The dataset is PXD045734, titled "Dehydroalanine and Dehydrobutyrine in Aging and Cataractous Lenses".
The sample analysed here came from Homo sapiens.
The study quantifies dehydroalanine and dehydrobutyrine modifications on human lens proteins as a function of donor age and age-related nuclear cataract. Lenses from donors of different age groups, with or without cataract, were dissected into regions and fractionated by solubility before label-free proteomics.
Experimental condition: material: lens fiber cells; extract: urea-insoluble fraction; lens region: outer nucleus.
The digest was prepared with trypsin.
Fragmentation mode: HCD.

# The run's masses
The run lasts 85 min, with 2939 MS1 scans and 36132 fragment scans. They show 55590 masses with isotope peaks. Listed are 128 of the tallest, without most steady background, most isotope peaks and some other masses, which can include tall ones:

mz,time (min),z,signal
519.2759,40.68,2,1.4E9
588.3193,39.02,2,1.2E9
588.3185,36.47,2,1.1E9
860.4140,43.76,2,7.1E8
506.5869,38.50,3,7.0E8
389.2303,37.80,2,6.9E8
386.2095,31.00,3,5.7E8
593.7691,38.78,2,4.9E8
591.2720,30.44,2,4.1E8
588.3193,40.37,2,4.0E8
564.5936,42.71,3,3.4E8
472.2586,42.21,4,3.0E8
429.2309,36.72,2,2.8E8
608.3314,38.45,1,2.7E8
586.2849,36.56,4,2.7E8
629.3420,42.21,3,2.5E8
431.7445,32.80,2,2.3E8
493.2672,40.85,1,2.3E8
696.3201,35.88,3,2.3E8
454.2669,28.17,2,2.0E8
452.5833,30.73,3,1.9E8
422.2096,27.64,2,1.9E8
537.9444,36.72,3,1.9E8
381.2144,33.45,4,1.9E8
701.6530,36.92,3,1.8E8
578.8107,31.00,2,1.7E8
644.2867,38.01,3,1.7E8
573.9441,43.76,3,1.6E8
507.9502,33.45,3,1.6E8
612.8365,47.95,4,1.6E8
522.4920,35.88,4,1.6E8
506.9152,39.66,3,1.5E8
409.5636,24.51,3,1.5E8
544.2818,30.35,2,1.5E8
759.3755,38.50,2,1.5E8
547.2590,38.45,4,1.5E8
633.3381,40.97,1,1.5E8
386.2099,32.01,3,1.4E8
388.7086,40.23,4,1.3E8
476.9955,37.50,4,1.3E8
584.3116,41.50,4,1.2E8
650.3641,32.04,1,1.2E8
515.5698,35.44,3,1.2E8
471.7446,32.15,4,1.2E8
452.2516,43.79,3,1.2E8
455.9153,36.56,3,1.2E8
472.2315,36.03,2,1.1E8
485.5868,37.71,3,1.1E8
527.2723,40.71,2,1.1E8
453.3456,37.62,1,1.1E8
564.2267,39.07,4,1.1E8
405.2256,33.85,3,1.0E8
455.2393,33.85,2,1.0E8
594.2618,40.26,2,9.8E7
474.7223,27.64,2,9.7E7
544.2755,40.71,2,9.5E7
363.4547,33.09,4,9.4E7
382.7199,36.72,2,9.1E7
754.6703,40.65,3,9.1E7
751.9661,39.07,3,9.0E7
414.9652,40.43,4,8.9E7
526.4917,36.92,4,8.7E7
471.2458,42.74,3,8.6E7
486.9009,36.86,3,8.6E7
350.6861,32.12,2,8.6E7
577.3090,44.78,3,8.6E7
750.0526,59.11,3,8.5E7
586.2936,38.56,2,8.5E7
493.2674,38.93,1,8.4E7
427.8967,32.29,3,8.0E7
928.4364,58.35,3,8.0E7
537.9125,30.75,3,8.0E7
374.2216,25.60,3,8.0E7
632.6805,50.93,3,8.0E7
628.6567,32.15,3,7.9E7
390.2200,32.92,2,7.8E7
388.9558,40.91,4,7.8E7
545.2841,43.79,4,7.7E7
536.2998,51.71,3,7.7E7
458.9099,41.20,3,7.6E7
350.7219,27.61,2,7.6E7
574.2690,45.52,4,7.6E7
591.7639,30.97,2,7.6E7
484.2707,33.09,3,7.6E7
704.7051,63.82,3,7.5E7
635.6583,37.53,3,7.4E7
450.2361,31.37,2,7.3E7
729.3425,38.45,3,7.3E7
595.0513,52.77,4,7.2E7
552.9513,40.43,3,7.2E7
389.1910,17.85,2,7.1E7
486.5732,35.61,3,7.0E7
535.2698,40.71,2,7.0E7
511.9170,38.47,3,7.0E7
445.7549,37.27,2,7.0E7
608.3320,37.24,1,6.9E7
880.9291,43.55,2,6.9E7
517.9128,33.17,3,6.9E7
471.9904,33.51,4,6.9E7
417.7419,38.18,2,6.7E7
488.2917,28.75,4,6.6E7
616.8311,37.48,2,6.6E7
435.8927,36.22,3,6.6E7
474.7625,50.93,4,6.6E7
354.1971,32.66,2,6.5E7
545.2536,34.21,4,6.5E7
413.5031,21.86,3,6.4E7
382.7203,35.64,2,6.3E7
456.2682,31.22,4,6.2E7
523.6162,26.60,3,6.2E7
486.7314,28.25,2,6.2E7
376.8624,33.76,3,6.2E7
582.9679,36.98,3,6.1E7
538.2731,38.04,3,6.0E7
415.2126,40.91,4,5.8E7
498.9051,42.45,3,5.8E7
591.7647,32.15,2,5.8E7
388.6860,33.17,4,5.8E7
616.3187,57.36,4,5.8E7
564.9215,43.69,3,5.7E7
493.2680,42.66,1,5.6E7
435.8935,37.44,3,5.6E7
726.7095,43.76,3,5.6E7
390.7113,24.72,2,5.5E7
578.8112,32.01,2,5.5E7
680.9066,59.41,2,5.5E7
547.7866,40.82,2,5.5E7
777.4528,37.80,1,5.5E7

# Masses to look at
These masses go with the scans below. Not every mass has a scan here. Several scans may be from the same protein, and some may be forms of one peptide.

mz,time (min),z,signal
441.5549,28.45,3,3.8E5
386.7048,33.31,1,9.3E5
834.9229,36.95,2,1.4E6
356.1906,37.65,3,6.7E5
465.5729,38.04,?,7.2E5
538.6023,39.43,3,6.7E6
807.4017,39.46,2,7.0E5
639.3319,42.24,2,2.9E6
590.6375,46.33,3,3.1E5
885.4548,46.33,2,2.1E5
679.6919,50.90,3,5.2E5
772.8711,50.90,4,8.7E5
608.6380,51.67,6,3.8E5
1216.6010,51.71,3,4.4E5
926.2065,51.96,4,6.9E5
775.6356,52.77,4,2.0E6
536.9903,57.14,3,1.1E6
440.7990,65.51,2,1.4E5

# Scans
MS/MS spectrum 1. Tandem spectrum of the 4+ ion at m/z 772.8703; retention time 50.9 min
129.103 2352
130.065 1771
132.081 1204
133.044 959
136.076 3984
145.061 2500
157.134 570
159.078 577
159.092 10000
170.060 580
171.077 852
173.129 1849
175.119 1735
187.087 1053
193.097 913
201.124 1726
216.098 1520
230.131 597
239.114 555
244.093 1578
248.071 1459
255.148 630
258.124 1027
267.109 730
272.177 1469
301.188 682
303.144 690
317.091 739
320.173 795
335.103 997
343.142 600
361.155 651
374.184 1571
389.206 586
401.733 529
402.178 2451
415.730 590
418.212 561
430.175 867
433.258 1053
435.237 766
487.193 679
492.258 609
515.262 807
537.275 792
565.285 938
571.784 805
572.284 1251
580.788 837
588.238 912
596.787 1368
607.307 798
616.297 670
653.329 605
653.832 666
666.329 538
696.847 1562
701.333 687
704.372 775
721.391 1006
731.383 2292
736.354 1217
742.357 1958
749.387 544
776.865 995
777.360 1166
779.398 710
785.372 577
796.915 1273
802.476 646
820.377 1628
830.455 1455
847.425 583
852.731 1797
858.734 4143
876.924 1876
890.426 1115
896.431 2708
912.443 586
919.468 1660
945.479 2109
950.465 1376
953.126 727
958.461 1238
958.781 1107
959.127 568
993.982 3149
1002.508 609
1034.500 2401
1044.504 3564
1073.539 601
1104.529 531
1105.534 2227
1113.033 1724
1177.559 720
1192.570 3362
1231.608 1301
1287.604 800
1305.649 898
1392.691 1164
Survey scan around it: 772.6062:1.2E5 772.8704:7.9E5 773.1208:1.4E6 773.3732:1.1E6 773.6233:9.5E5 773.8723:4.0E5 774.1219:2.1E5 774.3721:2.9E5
Plausible peptides:
- SGAWIGYEHTSFC[Carbamidomethyl]GQQFILERGEYPR 99%
From: Beta-crystallin A3 (CRYBA1, P05813)
Peaks accounted for: 175.12 (y_1); 435.24 (y_3); 389.21 (y_6++); 704.37 (y_11++); 796.92 (y_13++); 876.92 (y_14++); 950.47 (y_15++); 993.98 (y_16++); 1044.50 (y_17++); 1113.03 (y_18++); 742.36 (y_18+++); 1177.56 (y_19++); 785.37 (y_19+++); 1287.60 (y_21++); 858.73 (y_21+++); 896.43 (y_22+++); 958.46 (y_23+++); 145.06 (b_2); 216.10 (b_3); 402.18 (b_4); 515.26 (b_5); 572.28 (b_6); 255.15 (y_2-NH3); 418.21 (y_3-NH3); 1002.51 (y_8-NH3); 1104.53 (y_18-NH3++); 374.18 (a_4); 230.13 (int(AW-CO)); 239.11 (int(HT)); 258.12 (int(AW)); 267.11 (int(EH)); 430.18 (int(YEH)); 487.19 (int(GYEH)); 133.04 (C(cam) immonium); 136.08 (Y immonium); 159.09 (W immonium)

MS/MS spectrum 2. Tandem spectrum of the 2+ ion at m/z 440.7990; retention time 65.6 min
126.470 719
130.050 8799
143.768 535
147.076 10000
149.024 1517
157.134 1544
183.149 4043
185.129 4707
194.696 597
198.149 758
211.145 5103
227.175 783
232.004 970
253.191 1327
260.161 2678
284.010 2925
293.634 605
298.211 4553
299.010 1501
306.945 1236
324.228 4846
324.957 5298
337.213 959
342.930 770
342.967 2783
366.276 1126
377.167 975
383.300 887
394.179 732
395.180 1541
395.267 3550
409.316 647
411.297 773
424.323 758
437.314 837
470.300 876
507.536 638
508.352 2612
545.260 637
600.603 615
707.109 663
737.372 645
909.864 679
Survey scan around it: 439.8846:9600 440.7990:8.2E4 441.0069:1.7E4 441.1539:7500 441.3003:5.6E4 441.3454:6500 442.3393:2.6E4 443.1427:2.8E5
Plausible peptides:
- IALLPLLQ 98%
From: NADH dehydrogenase [ubiquinone] 1 alpha subcomplex subunit 13 (NDUFA13, Q9P0J0) (or a close relative)
Peaks accounted for: 147.08 (y_1); 260.16 (y_2); 470.30 (y_4); 185.13 (b_2); 298.21 (b_3); 411.30 (b_4); 508.35 (b_5); 130.05 (y_1-NH3); 157.13 (a_2); 383.30 (a_4); 183.15 (int(LP-CO)); 211.15 (int(LP)); 227.18 (int(LL)); 324.23 (int(LLP)); 395.27 (int(ALLP)); 437.31 (int(LLPL))

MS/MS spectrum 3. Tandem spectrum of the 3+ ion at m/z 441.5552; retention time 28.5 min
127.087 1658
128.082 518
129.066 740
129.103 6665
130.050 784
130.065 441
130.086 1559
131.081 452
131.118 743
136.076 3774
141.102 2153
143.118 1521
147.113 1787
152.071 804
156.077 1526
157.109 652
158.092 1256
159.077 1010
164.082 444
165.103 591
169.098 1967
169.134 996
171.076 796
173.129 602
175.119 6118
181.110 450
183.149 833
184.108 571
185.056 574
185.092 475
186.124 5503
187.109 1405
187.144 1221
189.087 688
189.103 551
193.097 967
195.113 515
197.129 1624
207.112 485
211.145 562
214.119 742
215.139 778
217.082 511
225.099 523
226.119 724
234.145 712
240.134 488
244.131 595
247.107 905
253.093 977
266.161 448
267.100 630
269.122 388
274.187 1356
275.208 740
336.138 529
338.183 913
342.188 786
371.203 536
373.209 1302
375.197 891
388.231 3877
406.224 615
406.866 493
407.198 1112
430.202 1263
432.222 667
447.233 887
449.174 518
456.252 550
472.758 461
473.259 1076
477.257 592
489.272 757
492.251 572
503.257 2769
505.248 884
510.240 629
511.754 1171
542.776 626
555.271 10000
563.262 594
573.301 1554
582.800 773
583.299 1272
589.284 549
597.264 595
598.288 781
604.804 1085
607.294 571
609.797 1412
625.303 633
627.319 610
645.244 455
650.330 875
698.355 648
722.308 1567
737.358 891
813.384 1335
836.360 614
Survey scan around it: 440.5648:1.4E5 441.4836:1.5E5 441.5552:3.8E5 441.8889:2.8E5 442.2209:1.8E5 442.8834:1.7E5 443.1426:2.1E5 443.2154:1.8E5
Plausible peptides:
- NVSERSFDNVR 99%
From: Beta-crystallin A3 (CRYBA1, P05813)
Peaks accounted for: 175.12 (y_1); 274.19 (y_2); 388.23 (y_3); 503.26 (y_4); 650.33 (y_5); 737.36 (y_6); 447.23 (y_7++); 511.75 (y_8++); 555.27 (y_9++); 604.80 (y_10++); 214.12 (b_2); 157.11 (y_1-H2O); 158.09 (y_1-NH3); 371.20 (y_3-NH3); 186.12 (a_2)

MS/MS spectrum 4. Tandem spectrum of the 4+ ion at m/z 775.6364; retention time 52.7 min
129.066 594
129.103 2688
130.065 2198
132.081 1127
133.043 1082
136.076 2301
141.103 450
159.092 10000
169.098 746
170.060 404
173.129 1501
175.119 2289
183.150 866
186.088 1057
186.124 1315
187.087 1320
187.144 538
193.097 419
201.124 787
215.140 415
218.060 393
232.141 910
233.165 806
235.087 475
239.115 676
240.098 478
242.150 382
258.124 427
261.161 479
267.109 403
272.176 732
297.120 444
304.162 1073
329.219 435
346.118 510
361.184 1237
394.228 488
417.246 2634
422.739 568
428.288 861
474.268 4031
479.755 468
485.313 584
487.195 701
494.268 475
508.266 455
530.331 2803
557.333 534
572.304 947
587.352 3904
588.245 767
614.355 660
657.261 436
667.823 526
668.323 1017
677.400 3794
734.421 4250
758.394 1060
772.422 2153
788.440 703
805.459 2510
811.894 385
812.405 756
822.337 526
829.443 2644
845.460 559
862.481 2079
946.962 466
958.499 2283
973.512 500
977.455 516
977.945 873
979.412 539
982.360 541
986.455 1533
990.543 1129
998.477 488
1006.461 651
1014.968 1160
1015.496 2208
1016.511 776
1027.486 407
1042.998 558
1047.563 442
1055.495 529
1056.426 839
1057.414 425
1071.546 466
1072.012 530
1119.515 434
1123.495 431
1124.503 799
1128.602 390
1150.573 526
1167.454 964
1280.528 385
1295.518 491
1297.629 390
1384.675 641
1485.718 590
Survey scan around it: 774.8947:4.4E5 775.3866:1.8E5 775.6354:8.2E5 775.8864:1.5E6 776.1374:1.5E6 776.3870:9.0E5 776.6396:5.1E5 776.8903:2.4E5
Plausible peptides:
- SLKVESGAWIGYE[Carbamidomethyl]HTSFC[Carbamidomethyl]GQQFILER 45%
- SLKVESGAWIGYEH[Carbamidomethyl]TSFC[Carbamidomethyl]GQQFILER 15%
- SLKVE[Carbamidomethyl]SGAWIGYEHTSFC[Carbamidomethyl]GQQFILER 5%
From: Beta-crystallin A3 (CRYBA1, P05813), if the peptide is right
Peaks accounted for (top candidate): 175.12 (y_1); 304.16 (y_2); 417.25 (y_3); 530.33 (y_4); 677.40 (y_5); 805.46 (y_6); 990.54 (y_8); 1150.57 (y_9); 1297.63 (y_10); 1384.68 (y_11); 1485.72 (y_12); 811.89 (y_13++); 986.46 (y_15++); 1014.97 (y_16++); 201.12 (b_2); 329.22 (b_3); 428.29 (b_4); 557.33 (b_5); 772.42 (b_8); 958.50 (b_9); 479.76 (b_9++); 1128.60 (b_11); 1055.50 (b_18++); 394.23 (y_6-H2O++); 973.51 (y_8-NH3); 977.46 (y_15-H2O++); 977.95 (y_15-NH3++); 1006.46 (y_16-NH3++); 173.13 (a_2); 129.07 (int(GA)); 186.09 (int(GQ)); 218.06 (int(C[Carbamidomethyl]G)); 233.17 (int(FI-CO)); 239.12 (int(HT)); 258.12 (int(AW)); 261.16 (int(FI)); 346.12 (int(C[Carbamidomethyl]GQ)); 487.20 (int(YE[Carbamidomethyl]H)); 588.25 (int(YE[Carbamidomethyl]HT)); 133.04 (C(cam) immonium); 136.08 (Y immonium); 159.09 (W immonium)

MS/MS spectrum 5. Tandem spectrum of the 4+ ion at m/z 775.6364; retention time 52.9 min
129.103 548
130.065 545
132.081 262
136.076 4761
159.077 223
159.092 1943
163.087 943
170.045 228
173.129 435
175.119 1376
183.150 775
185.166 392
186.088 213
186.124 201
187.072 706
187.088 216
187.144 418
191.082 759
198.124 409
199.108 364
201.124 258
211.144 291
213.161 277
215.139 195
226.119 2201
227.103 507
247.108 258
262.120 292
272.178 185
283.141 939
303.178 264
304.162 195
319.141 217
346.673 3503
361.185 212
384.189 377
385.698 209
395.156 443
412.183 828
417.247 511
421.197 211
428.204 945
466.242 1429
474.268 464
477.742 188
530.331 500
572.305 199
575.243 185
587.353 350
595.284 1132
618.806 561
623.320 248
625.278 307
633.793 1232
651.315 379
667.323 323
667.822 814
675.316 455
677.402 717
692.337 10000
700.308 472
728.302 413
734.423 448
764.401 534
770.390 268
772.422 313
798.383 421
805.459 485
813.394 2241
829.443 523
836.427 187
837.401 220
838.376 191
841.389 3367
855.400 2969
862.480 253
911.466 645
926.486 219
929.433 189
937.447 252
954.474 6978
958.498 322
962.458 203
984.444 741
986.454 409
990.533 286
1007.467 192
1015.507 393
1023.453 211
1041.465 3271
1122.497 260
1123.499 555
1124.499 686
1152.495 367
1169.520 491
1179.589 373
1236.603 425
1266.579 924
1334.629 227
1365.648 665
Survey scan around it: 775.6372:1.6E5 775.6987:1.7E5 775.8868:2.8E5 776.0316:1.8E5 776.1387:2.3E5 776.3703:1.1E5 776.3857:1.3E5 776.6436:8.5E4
Plausible peptides: unknown

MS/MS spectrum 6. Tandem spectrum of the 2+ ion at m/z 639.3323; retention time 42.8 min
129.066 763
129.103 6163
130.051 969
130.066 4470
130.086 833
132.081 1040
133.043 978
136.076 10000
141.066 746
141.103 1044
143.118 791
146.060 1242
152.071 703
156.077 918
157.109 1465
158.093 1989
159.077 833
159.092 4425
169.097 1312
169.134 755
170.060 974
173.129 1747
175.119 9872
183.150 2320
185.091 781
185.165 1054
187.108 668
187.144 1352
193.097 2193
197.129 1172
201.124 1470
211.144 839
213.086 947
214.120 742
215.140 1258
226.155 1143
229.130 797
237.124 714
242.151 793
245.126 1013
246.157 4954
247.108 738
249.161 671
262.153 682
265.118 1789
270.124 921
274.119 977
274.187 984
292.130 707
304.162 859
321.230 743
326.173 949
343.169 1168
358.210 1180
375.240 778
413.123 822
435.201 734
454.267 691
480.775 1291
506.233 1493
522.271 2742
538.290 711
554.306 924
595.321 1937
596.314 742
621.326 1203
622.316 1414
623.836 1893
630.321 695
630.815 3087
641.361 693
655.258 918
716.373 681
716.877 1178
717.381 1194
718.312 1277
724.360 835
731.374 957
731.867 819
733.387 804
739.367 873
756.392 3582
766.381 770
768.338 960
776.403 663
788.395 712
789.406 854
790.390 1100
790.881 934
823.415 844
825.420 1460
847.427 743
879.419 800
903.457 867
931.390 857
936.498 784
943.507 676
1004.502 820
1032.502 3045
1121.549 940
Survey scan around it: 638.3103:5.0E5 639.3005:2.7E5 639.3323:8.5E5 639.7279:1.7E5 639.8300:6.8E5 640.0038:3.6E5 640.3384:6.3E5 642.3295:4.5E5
Plausible peptides:
- RLQ[Deamidated]IEDFEAR 98%
From: NADH dehydrogenase [ubiquinone] 1 alpha subcomplex subunit 13 (NDUFA13, Q9P0J0)
Peaks accounted for: 175.12 (y_1); 246.16 (y_2); 522.27 (y_4); 879.42 (y_7); 1121.55 (y_9); 641.36 (b_5); 756.39 (b_6); 903.46 (b_7); 1032.50 (b_8); 157.11 (y_1-H2O); 158.09 (y_1-NH3); 229.13 (y_2-NH3); 739.37 (b_6-NH3); 1004.50 (a_8); 630.32 (p-H2O++); 630.82 (p-NH3++)

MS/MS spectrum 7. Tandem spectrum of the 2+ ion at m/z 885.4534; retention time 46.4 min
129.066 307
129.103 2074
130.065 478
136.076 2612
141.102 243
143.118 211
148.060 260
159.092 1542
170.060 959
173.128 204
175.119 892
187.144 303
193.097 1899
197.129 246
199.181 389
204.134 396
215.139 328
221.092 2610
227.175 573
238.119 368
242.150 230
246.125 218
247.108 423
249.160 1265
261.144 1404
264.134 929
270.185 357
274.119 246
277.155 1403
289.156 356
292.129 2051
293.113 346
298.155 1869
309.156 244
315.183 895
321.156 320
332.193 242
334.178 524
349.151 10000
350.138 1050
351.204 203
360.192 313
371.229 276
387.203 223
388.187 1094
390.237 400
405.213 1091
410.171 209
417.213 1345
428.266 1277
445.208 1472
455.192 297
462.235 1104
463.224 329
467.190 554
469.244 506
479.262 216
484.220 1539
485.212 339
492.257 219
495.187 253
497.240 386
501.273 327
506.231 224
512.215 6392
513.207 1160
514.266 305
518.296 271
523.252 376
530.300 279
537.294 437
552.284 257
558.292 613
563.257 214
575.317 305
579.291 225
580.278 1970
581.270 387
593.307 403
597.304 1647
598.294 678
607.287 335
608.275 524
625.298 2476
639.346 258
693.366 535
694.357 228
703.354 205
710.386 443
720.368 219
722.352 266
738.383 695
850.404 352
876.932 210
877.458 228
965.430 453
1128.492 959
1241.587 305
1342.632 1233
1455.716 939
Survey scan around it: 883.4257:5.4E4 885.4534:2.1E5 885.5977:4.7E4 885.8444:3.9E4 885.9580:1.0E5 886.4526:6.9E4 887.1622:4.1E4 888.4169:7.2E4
Plausible peptides:
- WKITIYDQENFQGK 99%
From: Beta-crystallin A3 (CRYBA1, P05813)
Peaks accounted for: 204.13 (y_2); 332.19 (y_3); 479.26 (y_4); 593.31 (y_5); 722.35 (y_6); 850.40 (y_7); 965.43 (y_8); 1128.49 (y_9); 1241.59 (y_10); 1342.63 (y_11); 1455.72 (y_12); 315.18 (b_2); 428.27 (b_3); 129.10 (y_1-H2O); 462.24 (y_4-NH3); 298.16 (b_2-NH3); 876.93 (p-NH3++); 136.08 (Y immonium); 159.09 (W immonium)

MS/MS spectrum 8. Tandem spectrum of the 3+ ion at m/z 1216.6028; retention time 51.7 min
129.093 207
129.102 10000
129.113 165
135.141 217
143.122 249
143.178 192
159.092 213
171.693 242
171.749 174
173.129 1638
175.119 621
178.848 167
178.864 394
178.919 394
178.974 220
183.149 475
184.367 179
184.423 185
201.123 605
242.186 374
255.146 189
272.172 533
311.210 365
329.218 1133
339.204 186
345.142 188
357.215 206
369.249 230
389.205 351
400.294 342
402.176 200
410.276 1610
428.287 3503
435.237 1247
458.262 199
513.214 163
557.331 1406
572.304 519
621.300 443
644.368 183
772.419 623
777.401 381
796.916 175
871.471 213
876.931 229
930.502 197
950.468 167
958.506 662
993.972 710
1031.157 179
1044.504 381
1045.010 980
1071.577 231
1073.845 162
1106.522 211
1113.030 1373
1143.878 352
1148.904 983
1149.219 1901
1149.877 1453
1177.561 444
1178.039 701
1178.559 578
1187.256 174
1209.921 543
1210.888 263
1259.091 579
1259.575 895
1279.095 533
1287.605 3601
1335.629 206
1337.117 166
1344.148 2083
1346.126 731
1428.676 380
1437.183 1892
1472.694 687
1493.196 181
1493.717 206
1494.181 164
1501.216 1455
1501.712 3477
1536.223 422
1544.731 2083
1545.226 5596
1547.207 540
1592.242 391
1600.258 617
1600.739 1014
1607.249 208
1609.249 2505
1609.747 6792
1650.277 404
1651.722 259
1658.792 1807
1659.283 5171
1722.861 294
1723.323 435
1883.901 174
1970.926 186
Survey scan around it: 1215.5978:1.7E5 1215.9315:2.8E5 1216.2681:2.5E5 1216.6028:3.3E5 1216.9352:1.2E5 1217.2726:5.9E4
Plausible peptides:
- SLKVESGAWIGYEHTSFC[Carbamidomethyl]GQQFILERGEYPR picked at isotope +3 99%
From: Beta-crystallin A3 (CRYBA1, P05813)
Peaks accounted for: 175.12 (y_1); 272.17 (y_2); 435.24 (y_3); 621.30 (y_5); 777.40 (y_6); 389.21 (y_6++); 796.92 (y_13++); 876.93 (y_14++); 950.47 (y_15++); 993.97 (y_16++); 1044.50 (y_17++); 1113.03 (y_18++); 1177.56 (y_19++); 1259.09 (y_20++); 1287.61 (y_21++); 1344.15 (y_22++); 1437.18 (y_23++); 1472.69 (y_24++); 1501.22 (y_25++); 1544.73 (y_26++); 1609.25 (y_27++); 201.12 (b_2); 329.22 (b_3); 428.29 (b_4); 557.33 (b_5); 644.37 (b_6); 772.42 (b_8); 958.51 (b_9); 1071.58 (b_10); 255.15 (y_2-NH3); 1279.10 (y_21-NH3++); 1335.63 (y_22-NH3++); 1428.68 (y_23-NH3++); 1536.22 (y_26-NH3++); 1600.26 (y_27-H2O++); 1600.74 (y_27-NH3++); 1650.28 (y_28-NH3++); 311.21 (b_3-H2O); 410.28 (b_4-H2O); 173.13 (a_2); 400.29 (a_4); 930.50 (a_9); 1209.92 (p-NH3+++); 242.19 (int(LK)); 339.20 (int(KVE-H2O)); 345.14 (int(ESGA)); 357.22 (int(KVE)); 402.18 (int(SGAW)); 129.11 (R immonium); 159.09 (W immonium); 1045.01 (y_17++ M+1); 1501.71 (y_25++ M+1); 1545.23 (y_26++ M+1); 1609.75 (y_27++ M+1)

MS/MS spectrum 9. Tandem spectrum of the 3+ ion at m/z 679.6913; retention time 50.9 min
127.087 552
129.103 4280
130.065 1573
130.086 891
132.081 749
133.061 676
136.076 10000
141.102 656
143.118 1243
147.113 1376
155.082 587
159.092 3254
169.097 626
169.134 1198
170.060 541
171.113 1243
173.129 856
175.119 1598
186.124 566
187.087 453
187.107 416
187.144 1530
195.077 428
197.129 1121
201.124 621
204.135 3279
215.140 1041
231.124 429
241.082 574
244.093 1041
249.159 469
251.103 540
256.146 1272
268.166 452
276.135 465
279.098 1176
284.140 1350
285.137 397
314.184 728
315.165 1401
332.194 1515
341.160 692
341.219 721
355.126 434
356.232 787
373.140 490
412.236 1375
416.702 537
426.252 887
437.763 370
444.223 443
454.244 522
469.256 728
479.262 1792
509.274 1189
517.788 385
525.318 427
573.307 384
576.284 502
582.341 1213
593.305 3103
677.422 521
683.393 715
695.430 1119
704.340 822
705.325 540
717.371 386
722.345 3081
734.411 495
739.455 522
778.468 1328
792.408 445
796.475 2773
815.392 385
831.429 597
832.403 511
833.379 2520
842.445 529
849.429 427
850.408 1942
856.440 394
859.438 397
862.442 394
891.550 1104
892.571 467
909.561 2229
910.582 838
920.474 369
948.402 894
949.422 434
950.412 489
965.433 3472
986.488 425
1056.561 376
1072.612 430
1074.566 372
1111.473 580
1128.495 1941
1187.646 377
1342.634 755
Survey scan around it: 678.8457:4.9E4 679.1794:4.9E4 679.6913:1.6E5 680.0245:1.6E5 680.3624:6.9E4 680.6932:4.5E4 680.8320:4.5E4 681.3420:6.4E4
Against scan 7, the neutral mass is about 267.16 Da heavier. Shared peaks include scan 7's y_3, y_4, y_5, y_6, y_7, y_8, y_9 and y_11. Shifted by that mass: that scan's b_2 to 582.34 (b_5 here), b_3 to 695.43 (b_6 here).
Plausible peptides:
- LGPWKITIYDQENFQGK 99%
From: Beta-crystallin A3 (CRYBA1, P05813)
Peaks accounted for: 147.11 (y_1); 204.14 (y_2); 332.19 (y_3); 479.26 (y_4); 593.31 (y_5); 722.35 (y_6); 850.41 (y_7); 965.43 (y_8); 1128.50 (y_9); 1342.63 (y_11); 792.41 (y_13++); 171.11 (b_2); 268.17 (b_3); 454.24 (b_4); 582.34 (b_5); 695.43 (b_6); 796.48 (b_7); 909.56 (b_8); 1072.61 (b_9); 1187.65 (b_10); 129.10 (y_1-H2O); 130.09 (y_1-NH3); 186.12 (y_2-H2O); 187.11 (y_2-NH3); 314.18 (y_3-H2O); 315.17 (y_3-NH3); 576.28 (y_5-NH3); 704.34 (y_6-H2O); 705.33 (y_6-NH3); 832.40 (y_7-H2O); 833.38 (y_7-NH3); 416.70 (y_7-H2O++); 948.40 (y_8-NH3); 1111.47 (y_9-NH3); 677.42 (b_6-H2O); 778.47 (b_7-H2O); 891.55 (b_8-H2O); 143.12 (a_2); 426.25 (a_4); 127.09 (int(GP-CO)); 155.08 (int(GP)); 187.14 (int(IT-CO)); 197.13 (int(IT-H2O)); 215.14 (int(IT)); 244.09 (int(DQ)); 251.10 (int(YD-CO)); 256.15 (int(PW-CO)); 276.14 (int(FQ)); 279.10 (int(YD)); 284.14 (int(PW)); 341.16 (int(GPW)); 412.24 (int(PWK)); 469.26 (int(GPWK)); 525.32 (int(PWKI)); 739.46 (int(PWKITI)); 136.08 (Y immonium); 159.09 (W immonium)

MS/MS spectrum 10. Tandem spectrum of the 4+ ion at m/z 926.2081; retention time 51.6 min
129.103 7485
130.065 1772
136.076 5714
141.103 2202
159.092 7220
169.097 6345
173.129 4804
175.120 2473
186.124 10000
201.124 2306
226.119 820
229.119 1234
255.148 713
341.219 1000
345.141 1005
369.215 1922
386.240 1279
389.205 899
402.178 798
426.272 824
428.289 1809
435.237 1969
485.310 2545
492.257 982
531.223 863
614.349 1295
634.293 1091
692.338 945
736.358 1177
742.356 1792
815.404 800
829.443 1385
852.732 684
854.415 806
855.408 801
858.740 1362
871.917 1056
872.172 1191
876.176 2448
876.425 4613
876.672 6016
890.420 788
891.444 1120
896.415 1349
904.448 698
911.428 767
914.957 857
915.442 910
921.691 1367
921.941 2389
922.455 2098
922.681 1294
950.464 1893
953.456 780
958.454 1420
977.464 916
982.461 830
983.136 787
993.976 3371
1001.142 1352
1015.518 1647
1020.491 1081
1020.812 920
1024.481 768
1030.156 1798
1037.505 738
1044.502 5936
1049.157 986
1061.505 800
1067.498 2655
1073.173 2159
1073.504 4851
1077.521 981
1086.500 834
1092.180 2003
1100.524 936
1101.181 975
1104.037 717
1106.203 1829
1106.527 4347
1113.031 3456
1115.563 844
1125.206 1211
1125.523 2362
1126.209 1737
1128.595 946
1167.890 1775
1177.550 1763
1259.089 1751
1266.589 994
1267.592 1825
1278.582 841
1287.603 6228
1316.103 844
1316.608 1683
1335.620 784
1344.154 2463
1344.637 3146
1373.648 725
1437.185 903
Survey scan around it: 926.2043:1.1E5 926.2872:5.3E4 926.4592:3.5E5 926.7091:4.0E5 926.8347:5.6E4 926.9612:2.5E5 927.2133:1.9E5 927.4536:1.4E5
Relative to scan 1, this peptide measures about 613.35 Da heavier. The peaks in common include scan 1's y_17++, y_18++, y_18+++, y_19++, y_21++, y_21+++, y_22+++ and y_23+++. Moved by the same mass: that scan's b_3 to 829.44 (b_8 here), b_4 to 1015.52 (b_9 here), b_5 to 1128.60 (b_10 here).
Plausible peptides:
- SLK[Carbamidomethyl]VESGAWIGYEHTSFC[Carbamidomethyl]GQQFILERGEYPR 70%
From: Beta-crystallin A3 (CRYBA1, P05813), if the peptide is right
Peaks accounted for: 175.12 (y_1); 435.24 (y_3); 389.21 (y_6++); 950.46 (y_15++); 993.98 (y_16++); 1044.50 (y_17++); 1113.03 (y_18++); 742.36 (y_18+++); 1177.55 (y_19++); 1259.09 (y_20++); 1287.60 (y_21++); 858.74 (y_21+++); 1344.15 (y_22++); 896.42 (y_22+++); 1437.19 (y_23++); 958.45 (y_23+++); 1001.14 (y_25+++); 1030.16 (y_26+++); 1073.17 (y_27+++); 1106.20 (y_28+++); 1167.89 (y_29+++); 876.18 (y_29++++); 904.45 (y_30++++); 201.12 (b_2); 386.24 (b_3); 485.31 (b_4); 614.35 (b_5); 829.44 (b_8); 1015.52 (b_9); 1128.60 (b_10); 255.15 (y_2-NH3); 1115.56 (y_9-NH3); 1104.04 (y_18-H2O++); 1278.58 (y_21-H2O++); 1335.62 (y_22-NH3++); 369.22 (b_3-NH3); 173.13 (a_2); 921.69 (p-H2O++++); 921.94 (p-NH3++++); 229.12 (int(VE)); 345.14 (int(ESGA)); 402.18 (int(SGAW)); 531.22 (int(YEHT)); 136.08 (Y immonium); 159.09 (W immonium); 876.43 (y_29++++ M+1); 876.67 (y_29++++ M+2); 1073.50 (y_27+++ M+1)

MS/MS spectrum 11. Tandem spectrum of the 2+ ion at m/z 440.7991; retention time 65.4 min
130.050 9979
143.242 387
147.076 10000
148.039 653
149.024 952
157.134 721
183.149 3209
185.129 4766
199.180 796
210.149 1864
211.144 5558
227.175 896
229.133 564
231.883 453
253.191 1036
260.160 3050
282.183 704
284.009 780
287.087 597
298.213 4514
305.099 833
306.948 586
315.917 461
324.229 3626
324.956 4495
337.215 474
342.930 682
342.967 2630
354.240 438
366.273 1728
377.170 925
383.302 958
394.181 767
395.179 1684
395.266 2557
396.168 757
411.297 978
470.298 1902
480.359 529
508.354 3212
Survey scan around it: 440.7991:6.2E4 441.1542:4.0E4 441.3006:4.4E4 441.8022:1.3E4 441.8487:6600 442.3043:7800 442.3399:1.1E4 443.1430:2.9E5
Same precursor as scan 2 and at about the same time. Recurring here: that scan's b_2, b_3, b_4, b_5, y_1, y_2 and y_4.
Plausible peptides:
- IALLPLLQ 98%
From: NADH dehydrogenase [ubiquinone] 1 alpha subcomplex subunit 13 (NDUFA13, Q9P0J0) (or a close relative)
Peaks accounted for: 147.08 (y_1); 260.16 (y_2); 470.30 (y_4); 185.13 (b_2); 298.21 (b_3); 411.30 (b_4); 508.35 (b_5); 130.05 (y_1-NH3); 157.13 (a_2); 383.30 (a_4); 480.36 (a_5); 183.15 (int(LP-CO)); 199.18 (int(LL-CO)); 211.14 (int(LP)); 227.18 (int(LL)); 324.23 (int(LLP)); 395.27 (int(ALLP))

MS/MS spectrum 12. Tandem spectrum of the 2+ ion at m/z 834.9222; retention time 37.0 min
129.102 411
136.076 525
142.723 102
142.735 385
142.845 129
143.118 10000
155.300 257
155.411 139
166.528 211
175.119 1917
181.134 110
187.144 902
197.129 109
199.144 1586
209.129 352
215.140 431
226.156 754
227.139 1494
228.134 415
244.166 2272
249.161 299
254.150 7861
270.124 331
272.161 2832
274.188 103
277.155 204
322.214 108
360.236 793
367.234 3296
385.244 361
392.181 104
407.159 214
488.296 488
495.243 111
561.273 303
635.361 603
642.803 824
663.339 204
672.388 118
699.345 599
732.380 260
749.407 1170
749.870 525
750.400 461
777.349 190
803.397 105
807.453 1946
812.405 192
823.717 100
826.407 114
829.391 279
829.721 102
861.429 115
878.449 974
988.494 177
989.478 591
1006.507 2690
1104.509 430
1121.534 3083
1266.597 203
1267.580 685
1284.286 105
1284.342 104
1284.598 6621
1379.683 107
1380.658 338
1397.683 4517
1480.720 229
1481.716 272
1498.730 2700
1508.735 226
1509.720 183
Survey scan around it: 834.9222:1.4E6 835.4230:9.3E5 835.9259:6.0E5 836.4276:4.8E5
Plausible peptides:
- [Carbamidomethyl]-ITIYDQENFQGKR 75%
From: Beta-crystallin A3 (CRYBA1, P05813), if the peptide is right
Peaks accounted for: 175.12 (y_1); 360.24 (y_3); 488.30 (y_4); 635.36 (y_5); 749.41 (y_6); 878.45 (y_7); 1006.51 (y_8); 1121.53 (y_9); 561.27 (y_9++); 1284.60 (y_10); 642.80 (y_10++); 1397.68 (y_11); 699.35 (y_11++); 1498.73 (y_12); 749.87 (y_12++); 272.16 (b_2); 385.24 (b_3); 663.34 (b_5); 732.38 (y_6-NH3); 861.43 (y_7-NH3); 988.49 (y_8-H2O); 989.48 (y_8-NH3); 495.24 (y_8-NH3++); 1104.51 (y_9-NH3); 1266.60 (y_10-H2O); 1267.58 (y_10-NH3); 1379.68 (y_11-H2O); 1380.66 (y_11-NH3); 1480.72 (y_12-H2O); 1481.72 (y_12-NH3); 254.15 (b_2-H2O); 367.23 (b_3-H2O); 143.12 (a_1); 244.17 (a_2); 826.41 (p-NH3++); 187.14 (int(TI-CO)); 197.13 (int(TI-H2O)); 215.14 (int(TI)); 249.16 (int(IY-CO)); 277.16 (int(IY)); 392.18 (int(IYD)); 407.16 (int(YDQ)); 136.08 (Y immonium)

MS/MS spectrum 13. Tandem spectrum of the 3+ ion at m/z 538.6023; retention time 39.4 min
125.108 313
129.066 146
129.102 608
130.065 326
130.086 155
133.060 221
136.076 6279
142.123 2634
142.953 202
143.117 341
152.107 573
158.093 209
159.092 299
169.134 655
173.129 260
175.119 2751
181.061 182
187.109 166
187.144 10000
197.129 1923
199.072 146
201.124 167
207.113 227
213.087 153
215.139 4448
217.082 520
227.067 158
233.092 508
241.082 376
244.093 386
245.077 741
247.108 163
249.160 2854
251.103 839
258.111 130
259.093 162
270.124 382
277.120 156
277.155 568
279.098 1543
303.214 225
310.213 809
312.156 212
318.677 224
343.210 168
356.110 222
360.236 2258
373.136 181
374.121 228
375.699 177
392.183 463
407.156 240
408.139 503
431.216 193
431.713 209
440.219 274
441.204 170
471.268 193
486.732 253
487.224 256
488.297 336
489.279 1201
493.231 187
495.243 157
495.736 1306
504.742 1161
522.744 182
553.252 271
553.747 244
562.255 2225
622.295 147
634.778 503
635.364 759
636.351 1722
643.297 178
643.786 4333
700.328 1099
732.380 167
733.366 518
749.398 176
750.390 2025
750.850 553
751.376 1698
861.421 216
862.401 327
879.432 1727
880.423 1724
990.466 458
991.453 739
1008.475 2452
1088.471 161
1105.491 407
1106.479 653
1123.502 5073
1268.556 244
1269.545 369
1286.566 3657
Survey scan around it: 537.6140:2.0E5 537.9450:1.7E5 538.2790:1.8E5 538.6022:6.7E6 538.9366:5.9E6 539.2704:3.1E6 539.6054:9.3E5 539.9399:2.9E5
Plausible peptides:
- ITIYDQ[Deamidated]ENFQ[Deamidated]GKR 98%
From: Beta-crystallin A3 (CRYBA1, P05813)
Peaks accounted for: 175.12 (y_1); 303.21 (y_2); 360.24 (y_3); 489.28 (y_4); 636.35 (y_5); 318.68 (y_5++); 750.39 (y_6); 375.70 (y_6++); 879.43 (y_7); 440.22 (y_7++); 1008.48 (y_8); 504.74 (y_8++); 1123.50 (y_9); 562.26 (y_9++); 1286.57 (y_10); 643.79 (y_10++); 700.33 (y_11++); 750.85 (y_12++); 215.14 (b_2); 158.09 (y_1-NH3); 343.21 (y_3-NH3); 471.27 (y_4-H2O); 733.37 (y_6-NH3); 861.42 (y_7-H2O); 862.40 (y_7-NH3); 431.22 (y_7-H2O++); 990.47 (y_8-H2O); 991.45 (y_8-NH3); 495.74 (y_8-H2O++); 1105.49 (y_9-H2O); 1106.48 (y_9-NH3); 553.25 (y_9-H2O++); 553.75 (y_9-NH3++); 1268.56 (y_10-H2O); 1269.55 (y_10-NH3); 634.78 (y_10-H2O++); 197.13 (b_2-H2O); 310.21 (b_3-H2O); 187.14 (a_2); 217.08 (int(DQ[Deamidated]-CO)); 241.08 (int(Q[Deamidated]E-H2O)); 244.09 (int(EN)); 245.08 (int(DQ[Deamidated])); 249.16 (int(IY-CO)); 251.10 (int(YD-CO)); 259.09 (int(Q[Deamidated]E)); 277.12 (int(FQ[Deamidated])); 277.16 (int(IY)); 279.10 (int(YD)); 356.11 (int(DQ[Deamidated]E-H2O)); 373.14 (int(Q[Deamidated]EN)); 374.12 (int(DQ[Deamidated]E)); 392.18 (int(IYD)); 408.14 (int(YDQ[Deamidated])); 493.23 (int(TIYD)); 136.08 (Y immonium); 431.71 (y_7-H2O++ M+1)

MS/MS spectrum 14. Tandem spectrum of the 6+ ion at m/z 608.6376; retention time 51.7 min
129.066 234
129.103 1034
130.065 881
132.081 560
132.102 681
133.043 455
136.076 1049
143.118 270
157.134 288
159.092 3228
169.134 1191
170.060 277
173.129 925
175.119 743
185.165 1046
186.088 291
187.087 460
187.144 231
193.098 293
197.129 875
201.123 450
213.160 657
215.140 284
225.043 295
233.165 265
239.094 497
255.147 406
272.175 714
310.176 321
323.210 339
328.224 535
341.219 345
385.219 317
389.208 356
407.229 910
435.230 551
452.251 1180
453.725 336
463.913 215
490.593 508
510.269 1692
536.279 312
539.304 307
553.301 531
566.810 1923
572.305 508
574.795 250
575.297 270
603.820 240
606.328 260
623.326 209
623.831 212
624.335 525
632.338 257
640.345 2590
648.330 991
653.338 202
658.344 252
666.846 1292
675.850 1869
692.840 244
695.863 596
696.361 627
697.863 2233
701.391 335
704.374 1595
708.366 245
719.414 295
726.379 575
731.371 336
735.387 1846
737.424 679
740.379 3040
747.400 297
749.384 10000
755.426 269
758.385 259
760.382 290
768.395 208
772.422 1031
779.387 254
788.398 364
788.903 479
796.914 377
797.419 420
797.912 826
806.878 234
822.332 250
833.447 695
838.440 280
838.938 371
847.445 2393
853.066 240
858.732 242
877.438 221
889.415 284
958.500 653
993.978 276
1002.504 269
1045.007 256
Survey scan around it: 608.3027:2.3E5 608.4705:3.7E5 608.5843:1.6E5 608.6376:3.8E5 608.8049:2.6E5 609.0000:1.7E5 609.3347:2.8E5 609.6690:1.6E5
Plausible peptides:
- SLKVESGAWIGYEHTSFC[Carbamidomethyl]GQQFILERGEYPR picked at isotope +2 99%
From: Beta-crystallin A3 (CRYBA1, P05813)
Peaks accounted for: 175.12 (y_1); 272.18 (y_2); 389.21 (y_6++); 453.73 (y_7++); 510.27 (y_8++); 566.81 (y_9++); 640.35 (y_10++); 704.37 (y_11++); 768.40 (y_12++); 796.91 (y_13++); 993.98 (y_16++); 858.73 (y_21+++); 201.12 (b_2); 701.39 (b_7); 772.42 (b_8); 958.50 (b_9); 779.39 (b_14++); 255.15 (y_2-NH3); 760.38 (y_6-NH3); 889.42 (y_7-NH3); 1002.50 (y_8-NH3); 695.86 (y_11-NH3++); 788.40 (y_13-NH3++); 173.13 (a_2); 133.04 (C(cam) immonium); 136.08 (Y immonium); 159.09 (W immonium); 696.36 (y_11-NH3++ M+1); 788.90 (y_13-NH3++ M+1); 797.42 (y_13++ M+1)

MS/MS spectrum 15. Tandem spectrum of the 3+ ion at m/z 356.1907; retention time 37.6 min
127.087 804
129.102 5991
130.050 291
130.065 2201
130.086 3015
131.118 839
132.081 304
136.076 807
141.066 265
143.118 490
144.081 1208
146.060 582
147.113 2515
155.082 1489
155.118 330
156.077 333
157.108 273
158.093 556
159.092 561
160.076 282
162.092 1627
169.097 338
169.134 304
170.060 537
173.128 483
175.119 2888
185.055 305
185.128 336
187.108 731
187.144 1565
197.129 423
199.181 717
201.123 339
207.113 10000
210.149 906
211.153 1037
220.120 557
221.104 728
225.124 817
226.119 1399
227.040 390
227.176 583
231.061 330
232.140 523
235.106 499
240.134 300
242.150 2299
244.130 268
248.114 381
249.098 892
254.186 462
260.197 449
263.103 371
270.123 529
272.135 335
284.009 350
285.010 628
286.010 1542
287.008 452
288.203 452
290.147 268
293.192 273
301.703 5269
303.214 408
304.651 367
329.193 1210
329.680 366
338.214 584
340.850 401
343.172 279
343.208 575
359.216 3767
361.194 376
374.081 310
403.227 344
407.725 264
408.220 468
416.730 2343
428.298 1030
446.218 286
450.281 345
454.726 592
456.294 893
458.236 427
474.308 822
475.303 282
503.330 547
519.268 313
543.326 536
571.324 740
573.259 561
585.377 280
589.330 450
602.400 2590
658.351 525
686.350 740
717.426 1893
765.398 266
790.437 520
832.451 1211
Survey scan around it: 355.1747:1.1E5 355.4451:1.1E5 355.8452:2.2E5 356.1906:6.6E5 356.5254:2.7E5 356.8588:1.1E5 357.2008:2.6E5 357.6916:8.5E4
Plausible peptides:
- SFDN[Deamidated]VRSLK 99%
From: Beta-crystallin A3 (CRYBA1, P05813)
Peaks accounted for: 147.11 (y_1); 260.20 (y_2); 503.33 (y_4); 602.40 (y_5); 301.70 (y_5++); 717.43 (y_6); 359.22 (y_6++); 832.45 (y_7); 416.73 (y_7++); 235.11 (b_2); 129.10 (y_1-H2O); 130.09 (y_1-NH3); 585.38 (y_5-NH3); 293.19 (y_5-NH3++); 407.73 (y_7-H2O++); 408.22 (y_7-NH3++); 207.11 (a_2); 343.21 (int(VRS)); 456.29 (int(VRSL)); 458.24 (int(N[Deamidated]VRS))

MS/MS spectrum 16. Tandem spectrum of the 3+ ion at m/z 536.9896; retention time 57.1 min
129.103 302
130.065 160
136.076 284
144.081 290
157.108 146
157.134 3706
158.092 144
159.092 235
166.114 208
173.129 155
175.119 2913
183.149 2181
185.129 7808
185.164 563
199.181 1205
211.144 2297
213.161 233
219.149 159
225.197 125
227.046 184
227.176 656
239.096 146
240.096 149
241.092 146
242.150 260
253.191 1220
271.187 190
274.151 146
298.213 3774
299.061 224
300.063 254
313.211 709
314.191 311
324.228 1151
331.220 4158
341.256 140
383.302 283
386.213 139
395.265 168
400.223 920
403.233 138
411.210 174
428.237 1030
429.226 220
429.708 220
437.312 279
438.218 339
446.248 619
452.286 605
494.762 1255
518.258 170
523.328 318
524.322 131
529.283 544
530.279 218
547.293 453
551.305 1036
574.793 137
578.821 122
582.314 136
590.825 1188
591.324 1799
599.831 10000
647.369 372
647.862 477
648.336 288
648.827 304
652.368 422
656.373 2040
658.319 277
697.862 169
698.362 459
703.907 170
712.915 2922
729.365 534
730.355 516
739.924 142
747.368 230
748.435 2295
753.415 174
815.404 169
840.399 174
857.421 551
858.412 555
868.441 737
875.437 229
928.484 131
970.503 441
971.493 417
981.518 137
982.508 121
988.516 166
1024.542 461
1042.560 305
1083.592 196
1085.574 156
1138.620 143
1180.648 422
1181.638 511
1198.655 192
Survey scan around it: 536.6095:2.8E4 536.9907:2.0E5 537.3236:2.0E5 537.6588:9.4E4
Relative to scan 11, the neutral mass is about 728.36 Da heavier. Shared peaks include that scan's b_2 and b_3. Moved by the same mass: that scan's y_1 to 875.44 (y_7 here), y_2 to 988.52 (y_8 here), y_4 to 1198.66 (y_10 here).
Plausible peptides:
- IALLPLLQAETDRR 99%
From: NADH dehydrogenase [ubiquinone] 1 alpha subcomplex subunit 13 (NDUFA13, Q9P0J0)
Peaks accounted for: 175.12 (y_1); 331.22 (y_2); 166.11 (y_2++); 446.25 (y_3); 547.29 (y_4); 274.15 (y_4++); 747.37 (y_6); 875.44 (y_7); 438.22 (y_7++); 988.52 (y_8); 494.76 (y_8++); 551.31 (y_9++); 1198.66 (y_10); 599.83 (y_10++); 656.37 (y_11++); 712.92 (y_12++); 748.44 (y_13++); 185.13 (b_2); 298.21 (b_3); 157.11 (y_1-H2O); 158.09 (y_1-NH3); 313.21 (y_2-H2O); 314.19 (y_2-NH3); 428.24 (y_3-H2O); 529.28 (y_4-H2O); 729.37 (y_6-H2O); 730.36 (y_6-NH3); 857.42 (y_7-H2O); 858.41 (y_7-NH3); 429.71 (y_7-NH3++); 970.50 (y_8-H2O); 971.49 (y_8-NH3); 1083.59 (y_9-H2O); 1180.65 (y_10-H2O); 1181.64 (y_10-NH3); 590.83 (y_10-H2O++); 591.32 (y_10-NH3++); 647.37 (y_11-H2O++); 647.86 (y_11-NH3++); 703.91 (y_12-H2O++); 739.92 (y_13-NH3++); 157.13 (a_2); 183.15 (int(LP-CO)); 199.18 (int(LL-CO)); 211.14 (int(LP)); 227.18 (int(LL)); 242.15 (int(LQ)); 324.23 (int(LLP)); 395.27 (int(ALLP)); 437.31 (int(LLPL)); 452.29 (int(PLLQ)); 523.33 (int(PLLQA)); 652.37 (int(PLLQAE))

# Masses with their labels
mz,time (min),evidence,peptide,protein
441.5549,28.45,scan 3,NVSERSFDNVR,CRYBA1
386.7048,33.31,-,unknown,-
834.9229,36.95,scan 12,[Carbamidomethyl]-ITIYDQENFQGKR (uncertain),"CRYBA1, if the peptide is right"
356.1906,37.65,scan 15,SFDN[Deamidated]VRSLK,CRYBA1
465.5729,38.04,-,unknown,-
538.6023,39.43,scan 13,ITIYDQ[Deamidated]ENFQ[Deamidated]GKR,CRYBA1
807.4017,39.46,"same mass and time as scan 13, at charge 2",ITIYDQ[Deamidated]ENFQ[Deamidated]GKR,CRYBA1
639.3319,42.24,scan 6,RLQ[Deamidated]IEDFEAR,NDUFA13
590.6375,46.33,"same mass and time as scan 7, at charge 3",WKITIYDQENFQGK,CRYBA1
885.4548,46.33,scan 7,WKITIYDQENFQGK,CRYBA1
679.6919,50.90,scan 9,LGPWKITIYDQENFQGK,CRYBA1
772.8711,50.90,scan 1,SGAWIGYEHTSFC[Carbamidomethyl]GQQFILERGEYPR,CRYBA1
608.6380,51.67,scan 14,SLKVESGAWIGYEHTSFC[Carbamidomethyl]GQQFILERGEYPR picked at isotope +2,CRYBA1
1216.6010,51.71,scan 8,SLKVESGAWIGYEHTSFC[Carbamidomethyl]GQQFILERGEYPR picked at isotope +3,CRYBA1
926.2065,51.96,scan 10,SLK[Carbamidomethyl]VESGAWIGYEHTSFC[Carbamidomethyl]GQQFILERGEYPR (uncertain),"CRYBA1, if the peptide is right"
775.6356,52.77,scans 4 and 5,SLKVESGAWIGYE[Carbamidomethyl]HTSFC[Carbamidomethyl]GQQFILER (only a guess),"CRYBA1, if the peptide is right"
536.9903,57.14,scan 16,IALLPLLQAETDRR,NDUFA13
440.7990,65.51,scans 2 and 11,IALLPLLQ,NDUFA13 (or a close relative)

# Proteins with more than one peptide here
- Scans 1, 3, 7, 8, 9, 13, 14 and 15: 7 peptides of Beta-crystallin A3 (CRYBA1, P05813). These scans cover residues 28-45 and 54-95 of its 215 residues. Scans 4, 10 and 12 may belong here too.
- Scans 2, 6, 11 and 16: 3 peptides of NADH dehydrogenase [ubiquinone] 1 alpha subcomplex subunit 13 (NDUFA13, Q9P0J0). These scans cover residues 59-82 of its 144 residues. 1 of the peptides could also come from a close relative.